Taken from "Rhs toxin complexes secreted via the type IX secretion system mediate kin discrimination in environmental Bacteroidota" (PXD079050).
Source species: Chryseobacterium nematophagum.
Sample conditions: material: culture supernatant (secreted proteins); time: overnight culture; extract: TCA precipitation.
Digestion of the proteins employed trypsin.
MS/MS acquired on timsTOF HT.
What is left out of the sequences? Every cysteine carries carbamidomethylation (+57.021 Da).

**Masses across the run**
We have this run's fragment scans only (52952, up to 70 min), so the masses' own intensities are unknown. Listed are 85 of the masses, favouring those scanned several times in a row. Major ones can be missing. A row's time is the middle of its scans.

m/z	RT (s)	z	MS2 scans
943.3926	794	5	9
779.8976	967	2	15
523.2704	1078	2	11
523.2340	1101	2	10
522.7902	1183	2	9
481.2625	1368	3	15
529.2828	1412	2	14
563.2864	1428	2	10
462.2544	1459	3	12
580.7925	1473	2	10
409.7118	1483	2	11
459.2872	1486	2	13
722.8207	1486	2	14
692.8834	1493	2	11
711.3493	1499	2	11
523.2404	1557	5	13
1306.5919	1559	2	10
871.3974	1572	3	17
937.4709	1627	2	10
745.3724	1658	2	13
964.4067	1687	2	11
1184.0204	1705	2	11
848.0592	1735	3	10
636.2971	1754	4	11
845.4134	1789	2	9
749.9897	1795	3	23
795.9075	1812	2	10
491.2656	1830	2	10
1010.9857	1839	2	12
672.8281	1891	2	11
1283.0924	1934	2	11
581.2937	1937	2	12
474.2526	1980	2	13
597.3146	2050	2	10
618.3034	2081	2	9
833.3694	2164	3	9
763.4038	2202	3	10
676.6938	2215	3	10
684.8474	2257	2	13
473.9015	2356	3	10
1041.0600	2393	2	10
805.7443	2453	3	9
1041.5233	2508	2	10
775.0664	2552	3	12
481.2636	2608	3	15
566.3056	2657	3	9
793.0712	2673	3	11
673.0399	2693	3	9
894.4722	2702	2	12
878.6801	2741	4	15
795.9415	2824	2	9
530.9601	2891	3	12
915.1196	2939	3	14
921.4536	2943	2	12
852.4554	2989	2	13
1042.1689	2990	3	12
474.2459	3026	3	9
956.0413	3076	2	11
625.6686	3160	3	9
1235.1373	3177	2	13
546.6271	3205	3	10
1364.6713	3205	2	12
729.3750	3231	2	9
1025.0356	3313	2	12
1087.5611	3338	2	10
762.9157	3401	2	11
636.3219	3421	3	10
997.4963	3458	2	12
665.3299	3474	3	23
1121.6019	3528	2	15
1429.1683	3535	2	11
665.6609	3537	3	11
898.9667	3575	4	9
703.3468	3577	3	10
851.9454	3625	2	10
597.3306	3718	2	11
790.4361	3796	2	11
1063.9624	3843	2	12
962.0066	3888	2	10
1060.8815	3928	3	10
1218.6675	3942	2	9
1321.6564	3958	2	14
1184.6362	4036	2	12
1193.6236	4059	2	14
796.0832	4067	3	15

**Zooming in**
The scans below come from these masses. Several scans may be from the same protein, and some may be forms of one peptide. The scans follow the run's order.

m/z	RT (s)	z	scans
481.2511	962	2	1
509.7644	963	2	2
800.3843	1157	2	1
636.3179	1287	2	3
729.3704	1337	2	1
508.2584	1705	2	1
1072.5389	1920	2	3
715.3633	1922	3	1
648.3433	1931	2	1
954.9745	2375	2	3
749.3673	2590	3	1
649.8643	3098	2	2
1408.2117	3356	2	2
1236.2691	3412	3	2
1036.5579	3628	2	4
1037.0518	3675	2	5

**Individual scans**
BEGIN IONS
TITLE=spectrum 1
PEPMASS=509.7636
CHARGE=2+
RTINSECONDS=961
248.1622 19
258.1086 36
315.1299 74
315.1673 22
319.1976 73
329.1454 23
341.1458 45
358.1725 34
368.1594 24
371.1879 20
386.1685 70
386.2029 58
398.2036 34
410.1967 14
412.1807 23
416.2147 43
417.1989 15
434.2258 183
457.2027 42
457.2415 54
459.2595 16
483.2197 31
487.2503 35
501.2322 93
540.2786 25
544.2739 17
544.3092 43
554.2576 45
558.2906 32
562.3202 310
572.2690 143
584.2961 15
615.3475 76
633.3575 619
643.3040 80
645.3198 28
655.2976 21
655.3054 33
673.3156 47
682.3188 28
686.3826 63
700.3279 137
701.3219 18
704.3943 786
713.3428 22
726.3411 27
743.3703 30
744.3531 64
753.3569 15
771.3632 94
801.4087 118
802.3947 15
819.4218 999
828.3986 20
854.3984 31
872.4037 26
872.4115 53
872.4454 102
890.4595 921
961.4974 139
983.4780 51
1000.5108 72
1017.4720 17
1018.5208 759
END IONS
Candidates, best first:
1. GAADAAKDATK, 99%
Source protein: Entericidin EcnAB (D1631_01545, A0A3M7TBW9)
Interpreted peaks: y2 at 248.1622; internal-AAD at 258.1086; b4 at 315.1299; internal-AKD at 315.1673; y3 at 319.1976; internal-AADA at 329.1454; a5 at 358.1725; b5-H2O at 368.1594; b5 at 386.1685; internal-DAAK at 386.2029; y4-H2O at 416.2147; y4-NH3 at 417.1989; y4 at 434.2258; b6 at 457.2027; y5-H2O at 544.3092; y5 at 562.3202; y6-H2O at 615.3475; y6 at 633.3575; b8-H2O at 682.3188; y7-H2O at 686.3826; b8 at 700.3279; y7 at 704.3943; a9 at 743.3703; b9-H2O at 753.3569; b9 at 771.3632; y8-H2O at 801.4087; y8-NH3 at 802.3947; y8 at 819.4218; b10-H2O at 854.3984; b10 at 872.4115; y9-H2O at 872.4454; y9 at 890.4595; y10 at 961.4974; prec at 1018.5208

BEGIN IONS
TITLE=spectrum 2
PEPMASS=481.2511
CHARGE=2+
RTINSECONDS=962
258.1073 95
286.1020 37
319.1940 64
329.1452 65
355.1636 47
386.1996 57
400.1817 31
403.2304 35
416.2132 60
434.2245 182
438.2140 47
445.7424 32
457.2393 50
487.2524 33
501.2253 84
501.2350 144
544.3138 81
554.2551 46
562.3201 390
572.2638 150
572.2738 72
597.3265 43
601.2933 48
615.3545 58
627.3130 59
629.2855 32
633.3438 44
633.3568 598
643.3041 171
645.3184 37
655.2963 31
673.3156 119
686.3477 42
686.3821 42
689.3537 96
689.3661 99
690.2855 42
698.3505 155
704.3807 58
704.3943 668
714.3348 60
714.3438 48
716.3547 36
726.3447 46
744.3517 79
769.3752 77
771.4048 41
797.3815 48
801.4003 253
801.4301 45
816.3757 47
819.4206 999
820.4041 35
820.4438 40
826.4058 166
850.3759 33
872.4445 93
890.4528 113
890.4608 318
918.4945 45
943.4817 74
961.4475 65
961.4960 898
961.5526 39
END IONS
Against scan 1, the neutral mass is about 57.02 Da lighter. Shared peaks include that scan's y3, y4, y5, y6, y7, y8 and y9. Shifted by that mass: that scan's b4 to 258.1073 (b3 here), b5 to 329.1452 (b4 here), b6 to 400.1817 (b5 here), b8 to 643.3041 (b7 here), b9 to 714.3438 (b8 here).
Candidates, best first:
1. AADAAKDATK, 99%
Source protein: Entericidin EcnAB (D1631_01545, A0A3M7TBW9)
Interpreted peaks: b3 at 258.1073; y3 at 319.1940; b4 at 329.1452; b5 at 400.1817; y4-H2O at 416.2132; y4 at 434.2245; y5-H2O at 544.3138; y5 at 562.3201; y6 at 633.3568; b7 at 643.3041; a8 at 686.3477; y7-H2O at 686.3821; y7 at 704.3943; b8 at 714.3438; b9-H2O at 797.3815; y8 at 819.4206; y9-H2O at 872.4445; y9 at 890.4608; prec at 961.4960

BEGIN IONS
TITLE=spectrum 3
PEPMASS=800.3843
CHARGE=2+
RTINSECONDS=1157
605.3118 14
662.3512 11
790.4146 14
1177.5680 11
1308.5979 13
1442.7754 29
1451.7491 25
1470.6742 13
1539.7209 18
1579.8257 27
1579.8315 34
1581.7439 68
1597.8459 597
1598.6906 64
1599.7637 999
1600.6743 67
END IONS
Candidates, best first:
1. KYMAQQMATDKER, 60%
Source protein: Dipeptidyl-peptidase (D1632_14850, A0A3M7L9F0), if the peptide is right
Interpreted peaks: y10 at 1177.5680; y11 at 1308.5979; prec at 1599.7637

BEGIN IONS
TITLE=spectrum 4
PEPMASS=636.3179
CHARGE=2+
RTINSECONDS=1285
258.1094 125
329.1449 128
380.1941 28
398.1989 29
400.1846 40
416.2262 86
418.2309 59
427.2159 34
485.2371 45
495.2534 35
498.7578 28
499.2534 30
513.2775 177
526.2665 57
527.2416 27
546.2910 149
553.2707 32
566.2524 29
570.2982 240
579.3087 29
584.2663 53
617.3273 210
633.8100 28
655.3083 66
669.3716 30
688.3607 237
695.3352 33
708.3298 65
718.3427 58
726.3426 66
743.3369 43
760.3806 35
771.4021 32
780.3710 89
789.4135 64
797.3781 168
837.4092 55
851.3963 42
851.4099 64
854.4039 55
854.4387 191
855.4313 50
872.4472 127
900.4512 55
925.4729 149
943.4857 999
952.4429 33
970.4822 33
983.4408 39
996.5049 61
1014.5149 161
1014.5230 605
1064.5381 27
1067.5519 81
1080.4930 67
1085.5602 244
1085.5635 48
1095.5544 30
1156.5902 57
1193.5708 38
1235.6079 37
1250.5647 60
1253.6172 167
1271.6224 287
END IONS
Candidates, best first:
1. DAAAAT(-h2o)TAAGAEAAK, 85%
Source protein: Entericidin EcnAB (D1631_01545, A0A3M7TBW9)
Interpreted peaks: b3 at 258.1094; b4 at 329.1449; b5 at 400.1846; y4 at 418.2309; y12-H2O++ at 498.7578; y12-NH3++ at 499.2534; y6 at 546.2910; b7-H2O at 566.2524; y14-NH3++ at 570.2982; b7 at 584.2663; y7 at 617.3273; b8 at 655.3083; y8 at 688.3607; b9-H2O at 708.3298; b9 at 726.3426; y9-H2O at 771.4021; y9 at 789.4135; b11 at 854.4039; y10-H2O at 854.4387; y10-NH3 at 855.4313; y10 at 872.4472; y11-H2O at 925.4729; y11 at 943.4857; b12 at 983.4408; y12-H2O at 996.5049; y12 at 1014.5230; y13-H2O at 1067.5519; y13 at 1085.5602; y14 at 1156.5902; prec at 1271.6224

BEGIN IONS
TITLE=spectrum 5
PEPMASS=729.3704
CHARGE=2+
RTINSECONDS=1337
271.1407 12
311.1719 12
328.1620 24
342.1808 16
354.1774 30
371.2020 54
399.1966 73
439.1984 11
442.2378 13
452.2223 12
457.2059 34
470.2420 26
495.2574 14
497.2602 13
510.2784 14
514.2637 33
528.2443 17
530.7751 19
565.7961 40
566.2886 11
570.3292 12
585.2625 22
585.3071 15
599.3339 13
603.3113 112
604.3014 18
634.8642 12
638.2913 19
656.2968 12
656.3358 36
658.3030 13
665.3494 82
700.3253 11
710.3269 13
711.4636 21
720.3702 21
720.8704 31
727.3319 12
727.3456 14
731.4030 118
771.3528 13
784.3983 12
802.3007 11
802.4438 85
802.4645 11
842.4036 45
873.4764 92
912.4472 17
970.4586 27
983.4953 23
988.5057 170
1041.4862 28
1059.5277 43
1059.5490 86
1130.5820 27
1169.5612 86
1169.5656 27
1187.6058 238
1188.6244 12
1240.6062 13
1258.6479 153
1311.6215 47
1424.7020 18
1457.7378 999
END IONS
Candidates, best first:
1. GAAAGAADAAKGAADAAK, 99%
Source protein: Entericidin EcnAB (D1631_01545, A0A3M7TBW9)
Interpreted peaks: b4 at 271.1407; b5 at 328.1620; a6 at 371.2020; b6 at 399.1966; b7-H2O at 452.2223; b7 at 470.2420; y13++ at 565.7961; b8 at 585.2625; y7-H2O at 585.3071; y7 at 603.3113; b9-H2O at 638.2913; b9 at 656.2968; y16-H2O++ at 656.3358; y16++ at 665.3494; prec-H2O++ at 720.3702; prec-NH3++ at 720.8704; b10 at 727.3319; y8 at 731.4030; y9 at 802.4438; y10 at 873.4764; b12 at 912.4472; b13 at 983.4953; y11 at 988.5057; y12 at 1059.5490; y13 at 1130.5820; b15 at 1169.5612; y14 at 1187.6058; b16 at 1240.6062; y15 at 1258.6479; b17 at 1311.6215; prec at 1457.7378

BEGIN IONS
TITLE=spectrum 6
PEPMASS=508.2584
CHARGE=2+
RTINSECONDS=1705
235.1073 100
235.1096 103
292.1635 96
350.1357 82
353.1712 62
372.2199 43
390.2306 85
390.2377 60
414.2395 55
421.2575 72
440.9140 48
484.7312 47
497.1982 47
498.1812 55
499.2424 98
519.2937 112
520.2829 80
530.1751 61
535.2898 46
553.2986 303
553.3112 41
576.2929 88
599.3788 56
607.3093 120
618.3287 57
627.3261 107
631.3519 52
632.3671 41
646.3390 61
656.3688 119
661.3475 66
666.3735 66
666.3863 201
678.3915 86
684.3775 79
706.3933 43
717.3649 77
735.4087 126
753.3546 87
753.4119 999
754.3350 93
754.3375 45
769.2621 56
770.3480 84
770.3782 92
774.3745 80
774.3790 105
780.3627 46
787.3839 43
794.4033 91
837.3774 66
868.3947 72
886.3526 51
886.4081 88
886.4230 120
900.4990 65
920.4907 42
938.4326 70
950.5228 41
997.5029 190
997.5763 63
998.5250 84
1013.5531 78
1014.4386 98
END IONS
Candidates, best first:
1. DFSIYKDK, 99%
Source protein: Dipeptidyl-peptidase (D1632_14850, A0A3M7L9F0)
Interpreted peaks: a2 at 235.1073; b3 at 350.1357; y3-H2O at 372.2199; y3 at 390.2377; internal-IYKD at 520.2829; y4-H2O at 535.2898; y4 at 553.2986; y5 at 666.3863; y6-H2O at 735.4087; y6 at 753.4119; y7 at 900.4990

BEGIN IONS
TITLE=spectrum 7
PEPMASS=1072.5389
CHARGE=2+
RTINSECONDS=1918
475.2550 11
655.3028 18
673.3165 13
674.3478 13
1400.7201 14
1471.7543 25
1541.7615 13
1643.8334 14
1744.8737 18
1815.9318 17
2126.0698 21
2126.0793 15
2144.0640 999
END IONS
Candidates, best first:
1. DAAAATTAAGAEAAKGAAAGAADAAK, 90%
Source protein: Entericidin EcnAB (D1631_01545, A0A3M7TBW9)
Interpreted peaks: y5 at 475.2550; b8-H2O at 655.3028; b8 at 673.3165; y8 at 674.3478; y17 at 1400.7201; y18 at 1471.7543; b19 at 1541.7615; y20 at 1643.8334; y21 at 1744.8737; y22 at 1815.9318; prec at 2144.0640

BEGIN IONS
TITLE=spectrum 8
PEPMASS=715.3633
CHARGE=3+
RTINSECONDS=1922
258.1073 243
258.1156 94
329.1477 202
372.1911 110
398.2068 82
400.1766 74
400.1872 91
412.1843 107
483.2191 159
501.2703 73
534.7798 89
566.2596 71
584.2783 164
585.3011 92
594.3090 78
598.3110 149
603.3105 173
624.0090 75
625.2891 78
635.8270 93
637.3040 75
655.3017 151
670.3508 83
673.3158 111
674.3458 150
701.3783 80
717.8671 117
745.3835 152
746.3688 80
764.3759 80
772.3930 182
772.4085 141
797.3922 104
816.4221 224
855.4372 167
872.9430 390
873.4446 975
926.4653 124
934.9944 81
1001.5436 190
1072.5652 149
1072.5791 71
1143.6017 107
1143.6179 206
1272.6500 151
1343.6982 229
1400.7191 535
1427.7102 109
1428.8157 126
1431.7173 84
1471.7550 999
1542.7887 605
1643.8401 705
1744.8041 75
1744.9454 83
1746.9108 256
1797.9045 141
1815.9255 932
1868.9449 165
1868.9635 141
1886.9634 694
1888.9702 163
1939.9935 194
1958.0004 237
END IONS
The same neutral mass as scan 7, in a different charge state and at about the same time. Shared peaks include that scan's b8, y8, y17, y18, y20 and y22.
Candidates, best first:
1. DAAAATTAAGAEAAKGAAAGAADAAK, 99%
Source protein: Entericidin EcnAB (D1631_01545, A0A3M7TBW9)
Interpreted peaks: b3 at 258.1073; b4 at 329.1477; a5 at 372.1911; b5 at 400.1872; b6-H2O at 483.2191; y12++ at 501.2703; b7-H2O at 584.2783; y7-H2O at 585.3011; y7 at 603.3105; b8-H2O at 655.3017; b8 at 673.3158; y8 at 674.3458; y9 at 745.3835; y10 at 816.4221; y11-H2O at 855.4372; y21++ at 872.9430; y11 at 873.4446; y12 at 1001.5436; y13 at 1072.5791; y14 at 1143.6179; y15 at 1272.6500; y16 at 1343.6982; y17 at 1400.7191; y18 at 1471.7550; y19 at 1542.7887; y20 at 1643.8401; y22-H2O at 1797.9045; y22 at 1815.9255; y23-H2O at 1868.9449; y23 at 1886.9634; y24-H2O at 1939.9935; y24 at 1958.0004

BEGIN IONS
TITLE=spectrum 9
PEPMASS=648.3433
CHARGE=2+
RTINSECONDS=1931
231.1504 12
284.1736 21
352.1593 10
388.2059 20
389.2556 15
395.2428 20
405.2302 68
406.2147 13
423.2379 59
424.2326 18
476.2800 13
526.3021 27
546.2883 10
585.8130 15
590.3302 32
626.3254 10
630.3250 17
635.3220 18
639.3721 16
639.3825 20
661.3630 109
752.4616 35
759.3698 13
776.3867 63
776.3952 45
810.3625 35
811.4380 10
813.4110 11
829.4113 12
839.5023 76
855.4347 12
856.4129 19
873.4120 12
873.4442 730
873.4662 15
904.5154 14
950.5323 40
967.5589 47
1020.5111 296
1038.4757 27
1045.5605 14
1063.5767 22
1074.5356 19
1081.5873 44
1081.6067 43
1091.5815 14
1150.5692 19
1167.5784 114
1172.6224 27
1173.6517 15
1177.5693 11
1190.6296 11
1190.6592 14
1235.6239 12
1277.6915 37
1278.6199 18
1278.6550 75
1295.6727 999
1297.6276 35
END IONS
Candidates, best first:
1. KFFPDANSTLR, 99%
Source protein: Dipeptidyl-peptidase (D1632_14850, A0A3M7L9F0)
Interpreted peaks: y3 at 389.2556; a3 at 395.2428; b3-H2O at 405.2302; b3-NH3 at 406.2147; b3 at 423.2379; y4 at 476.2800; y5 at 590.3302; b5 at 635.3220; y6 at 661.3630; y7-NH3 at 759.3698; y7 at 776.3867; y8-H2O at 855.4347; y8-NH3 at 856.4129; y8 at 873.4442; y9 at 1020.5111; y10-NH3 at 1150.5692; y10 at 1167.5784; prec at 1295.6727

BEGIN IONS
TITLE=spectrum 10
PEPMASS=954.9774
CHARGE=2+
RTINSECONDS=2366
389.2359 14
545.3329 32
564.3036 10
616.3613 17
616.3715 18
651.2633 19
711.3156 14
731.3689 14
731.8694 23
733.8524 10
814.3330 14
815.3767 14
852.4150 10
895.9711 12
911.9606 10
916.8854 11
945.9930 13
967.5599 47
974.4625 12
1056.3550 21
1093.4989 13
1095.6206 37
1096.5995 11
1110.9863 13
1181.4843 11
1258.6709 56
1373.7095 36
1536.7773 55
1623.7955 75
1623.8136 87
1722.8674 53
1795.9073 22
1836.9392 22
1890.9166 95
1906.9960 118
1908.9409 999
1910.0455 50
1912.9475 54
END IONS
Candidates, best first:
1. DAVSYDYQTHLAGVIEK, 50%
2. DAVSYDYQTHLAGVLEK, 50%
These differ only by I and L, which have the same mass.
Source protein: Dipeptidyl-peptidase (D1632_14850, A0A3M7L9F0)
Interpreted peaks, assuming the first: y3 at 389.2359; y5 at 545.3329; y6 at 616.3715; b6 at 651.2633; b13++ at 711.3156; b7 at 814.3330; y9 at 967.5599; y10 at 1095.6206; y11 at 1258.6709; y12 at 1373.7095; y13 at 1536.7773; y14 at 1623.7955; y15 at 1722.8674; prec at 1908.9409

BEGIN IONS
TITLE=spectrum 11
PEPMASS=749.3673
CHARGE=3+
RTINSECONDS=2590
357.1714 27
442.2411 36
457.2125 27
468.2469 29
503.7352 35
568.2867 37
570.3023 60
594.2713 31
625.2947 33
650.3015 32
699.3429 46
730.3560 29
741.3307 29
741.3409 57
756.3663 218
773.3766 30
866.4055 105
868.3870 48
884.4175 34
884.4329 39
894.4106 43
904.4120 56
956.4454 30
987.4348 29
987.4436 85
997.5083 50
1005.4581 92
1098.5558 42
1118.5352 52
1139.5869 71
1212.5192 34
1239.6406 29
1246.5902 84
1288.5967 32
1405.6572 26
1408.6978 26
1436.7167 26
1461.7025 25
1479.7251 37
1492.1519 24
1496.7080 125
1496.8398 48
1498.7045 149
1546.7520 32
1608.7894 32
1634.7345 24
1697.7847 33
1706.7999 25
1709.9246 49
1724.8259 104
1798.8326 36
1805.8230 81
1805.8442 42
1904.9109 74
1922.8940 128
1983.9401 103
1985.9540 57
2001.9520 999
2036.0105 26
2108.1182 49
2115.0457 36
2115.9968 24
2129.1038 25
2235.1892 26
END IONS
Candidates, best first:
1. MLPVMEHFYTLQGEGAHTGK, 99%
Source protein: 7-carboxy-7-deazaguanine synthase (queE, A0A3M7LGA7)
Interpreted peaks: y4 at 442.2411; internal-PVME at 457.2125; y6 at 570.3023; internal-PVMEH at 594.2713; b10++ at 625.2947; y7 at 699.3429; internal-PVMEHF at 741.3409; y8 at 756.3663; y14++ at 773.3766; y9-H2O at 866.4055; y9 at 884.4175; b16-NH3++ at 894.4106; y10 at 997.5083; y11 at 1098.5558; y13 at 1408.6978; y16 at 1805.8230; y17 at 1904.9109; y18-H2O at 1983.9401; y18 at 2001.9520; y19 at 2115.0457

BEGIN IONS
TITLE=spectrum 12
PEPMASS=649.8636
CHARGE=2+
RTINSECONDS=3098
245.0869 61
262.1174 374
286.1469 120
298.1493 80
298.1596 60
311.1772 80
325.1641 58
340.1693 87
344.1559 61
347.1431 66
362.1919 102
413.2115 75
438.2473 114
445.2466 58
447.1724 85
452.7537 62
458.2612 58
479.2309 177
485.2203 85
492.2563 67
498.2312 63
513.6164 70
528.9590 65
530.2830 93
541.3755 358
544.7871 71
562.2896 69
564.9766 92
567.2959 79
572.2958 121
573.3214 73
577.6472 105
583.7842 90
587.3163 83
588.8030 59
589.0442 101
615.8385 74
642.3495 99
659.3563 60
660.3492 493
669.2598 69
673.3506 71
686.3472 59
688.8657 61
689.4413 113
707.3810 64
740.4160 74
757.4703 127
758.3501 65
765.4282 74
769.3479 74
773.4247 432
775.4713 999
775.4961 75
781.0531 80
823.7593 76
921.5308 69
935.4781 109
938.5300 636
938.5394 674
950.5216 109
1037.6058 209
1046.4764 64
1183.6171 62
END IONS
Candidates, best first:
1. FNVYSFPVVVK, 90%
Source protein: T9SS C-terminal target domain-containing protein (D1632_17445, A0A3M7L9E5)
Interpreted peaks: b2 at 262.1174; b3-NH3 at 344.1559; y5 at 541.3755; y7-H2O at 757.4703; b6 at 758.3501; y7 at 775.4713; y8 at 938.5300; y9 at 1037.6058

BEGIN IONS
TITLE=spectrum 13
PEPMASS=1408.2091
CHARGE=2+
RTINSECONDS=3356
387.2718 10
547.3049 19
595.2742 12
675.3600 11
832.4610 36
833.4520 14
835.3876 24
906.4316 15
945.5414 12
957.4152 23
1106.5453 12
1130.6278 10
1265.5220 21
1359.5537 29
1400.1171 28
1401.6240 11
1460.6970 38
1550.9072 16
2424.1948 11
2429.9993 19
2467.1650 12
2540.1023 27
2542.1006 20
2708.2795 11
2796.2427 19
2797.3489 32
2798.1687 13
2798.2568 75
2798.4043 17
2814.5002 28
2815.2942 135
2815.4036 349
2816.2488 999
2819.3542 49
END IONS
Candidates, best first:
1. TCDVETTMVNNPPLINALPTYNIPK, 60%
Source protein: T9SS C-terminal target domain-containing protein (D1632_17445, A0A3M7L9E5), if the peptide is right
Interpreted peaks: y7 at 832.4610; y8 at 945.5414; y10 at 1130.6278; b11 at 1265.5220; y14 at 1550.9072; prec at 2815.4036

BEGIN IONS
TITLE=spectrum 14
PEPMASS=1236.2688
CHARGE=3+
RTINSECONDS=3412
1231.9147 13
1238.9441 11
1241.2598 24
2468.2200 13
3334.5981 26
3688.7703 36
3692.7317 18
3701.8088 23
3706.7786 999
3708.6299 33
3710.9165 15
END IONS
Candidates, best first:
1. TGDVPVGFTATNHTTGGNSGSPALDAYGNLIGLNFDR, 60%
Source protein: Dipeptidyl-peptidase (D1632_14850, A0A3M7L9F0), if the peptide is right
Interpreted peaks: y33 at 3334.5981; prec at 3706.7786

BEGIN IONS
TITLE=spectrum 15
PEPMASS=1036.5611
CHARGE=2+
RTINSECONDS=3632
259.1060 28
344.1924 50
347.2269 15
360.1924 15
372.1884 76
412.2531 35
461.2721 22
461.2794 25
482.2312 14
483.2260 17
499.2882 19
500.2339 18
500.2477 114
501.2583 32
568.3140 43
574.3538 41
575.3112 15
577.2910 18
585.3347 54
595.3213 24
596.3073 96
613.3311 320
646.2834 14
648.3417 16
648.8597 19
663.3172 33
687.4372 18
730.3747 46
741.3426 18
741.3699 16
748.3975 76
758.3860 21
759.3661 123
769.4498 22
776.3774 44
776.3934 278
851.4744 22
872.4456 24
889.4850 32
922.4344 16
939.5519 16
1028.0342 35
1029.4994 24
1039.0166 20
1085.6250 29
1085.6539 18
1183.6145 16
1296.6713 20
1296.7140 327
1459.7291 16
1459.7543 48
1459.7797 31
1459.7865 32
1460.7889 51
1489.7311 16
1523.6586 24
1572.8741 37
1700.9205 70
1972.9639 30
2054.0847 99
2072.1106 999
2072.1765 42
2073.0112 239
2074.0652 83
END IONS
Candidates, best first:
1. NSGIQIYPNPVSDILNVTK, 99%
Source protein: T9SS C-terminal target domain-containing protein (D1632_17445, A0A3M7L9E5)
Interpreted peaks: b3 at 259.1060; a4 at 344.1924; y3 at 347.2269; b4 at 372.1884; internal-GIQI at 412.2531; y4 at 461.2721; b5-H2O at 482.2312; b5-NH3 at 483.2260; b5 at 500.2477; y5 at 574.3538; a6 at 585.3347; b6-H2O at 595.3213; b6-NH3 at 596.3073; b6 at 613.3311; y12++ at 648.8597; y6 at 687.4372; a7 at 748.3975; b7-H2O at 758.3860; b7-NH3 at 759.3661; b7 at 776.3934; y8 at 889.4850; prec-NH3++ at 1028.0342; y10 at 1085.6250; b11 at 1183.6145; y12 at 1296.7140; y13 at 1459.7797; y13 isotope at 1460.7889; y14 at 1572.8741; y15 at 1700.9205; prec at 2072.1106

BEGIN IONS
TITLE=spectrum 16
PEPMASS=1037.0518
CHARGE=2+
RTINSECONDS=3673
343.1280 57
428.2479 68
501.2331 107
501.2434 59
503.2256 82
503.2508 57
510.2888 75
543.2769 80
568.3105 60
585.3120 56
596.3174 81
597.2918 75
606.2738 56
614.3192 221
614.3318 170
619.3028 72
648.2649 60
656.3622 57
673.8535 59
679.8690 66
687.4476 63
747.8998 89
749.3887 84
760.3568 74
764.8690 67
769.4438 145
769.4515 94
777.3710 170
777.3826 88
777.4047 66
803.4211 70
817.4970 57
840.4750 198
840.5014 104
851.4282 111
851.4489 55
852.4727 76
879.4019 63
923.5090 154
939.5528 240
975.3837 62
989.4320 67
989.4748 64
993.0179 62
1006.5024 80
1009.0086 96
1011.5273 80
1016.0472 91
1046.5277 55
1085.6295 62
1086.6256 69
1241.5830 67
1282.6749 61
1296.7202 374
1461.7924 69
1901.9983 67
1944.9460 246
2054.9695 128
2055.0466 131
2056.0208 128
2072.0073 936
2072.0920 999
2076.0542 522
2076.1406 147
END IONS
Compared with scan 15, this peptide measures about 0.98 Da heavier. Recurring here: scan 15's y6, y10 and y12. Moved by the same mass: that scan's b5 to 501.2331, b6 to 614.3192, b7 to 777.3826.
Candidates, best first:
1. NSGIQ(deam)IYPNPVSDILNVTK, 65%
2. N(deam)SGIQIYPNPVSDILNVTK, 20%
The peaks do not settle the modification site.
Source protein: T9SS C-terminal target domain-containing protein (D1632_17445, A0A3M7L9E5)
Interpreted peaks, assuming the first: b5 at 501.2331; b6-H2O at 596.3174; b6-NH3 at 597.2918; b6 at 614.3192; y6 at 687.4476; a7 at 749.3887; b7-NH3 at 760.3568; b7 at 777.3826; y15++ at 851.4489; y10 at 1085.6295; y10 isotope at 1086.6256; y12 at 1296.7202

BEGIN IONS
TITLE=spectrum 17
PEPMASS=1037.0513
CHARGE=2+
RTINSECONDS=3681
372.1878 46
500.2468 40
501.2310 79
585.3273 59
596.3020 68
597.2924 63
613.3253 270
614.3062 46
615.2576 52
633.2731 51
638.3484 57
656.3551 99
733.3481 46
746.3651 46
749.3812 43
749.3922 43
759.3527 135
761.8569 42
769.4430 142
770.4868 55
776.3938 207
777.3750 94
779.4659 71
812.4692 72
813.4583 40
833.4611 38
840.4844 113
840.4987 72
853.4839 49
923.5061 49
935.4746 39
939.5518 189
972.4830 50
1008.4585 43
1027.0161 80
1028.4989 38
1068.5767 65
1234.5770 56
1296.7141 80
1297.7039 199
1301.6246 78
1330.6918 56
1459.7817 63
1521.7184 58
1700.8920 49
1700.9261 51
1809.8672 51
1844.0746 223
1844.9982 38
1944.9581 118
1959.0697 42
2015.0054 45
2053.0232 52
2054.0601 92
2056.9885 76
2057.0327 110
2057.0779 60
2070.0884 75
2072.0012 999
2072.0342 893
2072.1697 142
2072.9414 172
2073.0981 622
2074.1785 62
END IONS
Candidates, best first:
1. NSGIQ(deam)IYPNPVSDILNVTK, 20%
2. NSGIQIYPNPVSDILNVTK selected as M+1, 20%
Source protein: T9SS C-terminal target domain-containing protein (D1632_17445, A0A3M7L9E5), if the peptide is right
Interpreted peaks, assuming the first: b4 at 372.1878; b5 at 501.2310; b6-H2O at 596.3020; b6-NH3 at 597.2924; a7 at 749.3812; b7 at 777.3750; y12 at 1296.7141; y13 at 1459.7817; prec at 2073.0981

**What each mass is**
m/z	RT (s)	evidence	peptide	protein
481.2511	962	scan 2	AADAAKDATK	Entericidin EcnAB (A0A3M7TBW9)
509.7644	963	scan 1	GAADAAKDATK	Entericidin EcnAB (A0A3M7TBW9)
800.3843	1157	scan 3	KYMAQQMATDKER (uncertain)	Dipeptidyl-peptidase (A0A3M7L9F0), if the peptide is right
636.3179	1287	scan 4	DAAAAT(-h2o)TAAGAEAAK	Entericidin EcnAB (A0A3M7TBW9)
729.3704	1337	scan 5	GAAAGAADAAKGAADAAK	Entericidin EcnAB (A0A3M7TBW9)
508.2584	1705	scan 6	DFSIYKDK	Dipeptidyl-peptidase (A0A3M7L9F0)
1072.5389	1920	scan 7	DAAAATTAAGAEAAKGAAAGAADAAK	Entericidin EcnAB (A0A3M7TBW9)
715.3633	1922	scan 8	DAAAATTAAGAEAAKGAAAGAADAAK	Entericidin EcnAB (A0A3M7TBW9)
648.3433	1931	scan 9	KFFPDANSTLR	Dipeptidyl-peptidase (A0A3M7L9F0)
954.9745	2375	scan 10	DAVSYDYQTHLAGVIEK (I or L uncertain)	Dipeptidyl-peptidase (A0A3M7L9F0)
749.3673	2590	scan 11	MLPVMEHFYTLQGEGAHTGK	queE
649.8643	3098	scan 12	FNVYSFPVVVK	T9SS C-terminal target domain-containing protein (A0A3M7L9E5)
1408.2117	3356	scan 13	TCDVETTMVNNPPLINALPTYNIPK (uncertain)	T9SS C-terminal target domain-containing protein (A0A3M7L9E5), if the peptide is right
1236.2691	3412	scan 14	TGDVPVGFTATNHTTGGNSGSPALDAYGNLIGLNFDR (uncertain)	Dipeptidyl-peptidase (A0A3M7L9F0), if the peptide is right
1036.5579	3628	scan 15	NSGIQIYPNPVSDILNVTK	T9SS C-terminal target domain-containing protein (A0A3M7L9E5)
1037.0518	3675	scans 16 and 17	NSGIQ(deam)IYPNPVSDILNVTK (site uncertain)	T9SS C-terminal target domain-containing protein (A0A3M7L9E5)

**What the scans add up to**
- Scans 1, 2, 4, 5, 7 and 8: 5 peptides of Entericidin EcnAB (D1631_01545, A0A3M7TBW9). These scans cover residues 65-108 of its 113 residues.
- Scans 6, 9 and 10: 3 peptides of Dipeptidyl-peptidase (D1632_14850, A0A3M7L9F0). These scans cover residues 560-570, 583-599 and 621-628 of its 712 residues. Scans 3 and 14 may belong here too.
- Scans 12, 15 and 16: 2 peptides of T9SS C-terminal target domain-containing protein (D1632_17445, A0A3M7L9E5). These scans cover residues 86-96 and 916-934 of its 990 residues. Scans 13 and 17 may belong here too.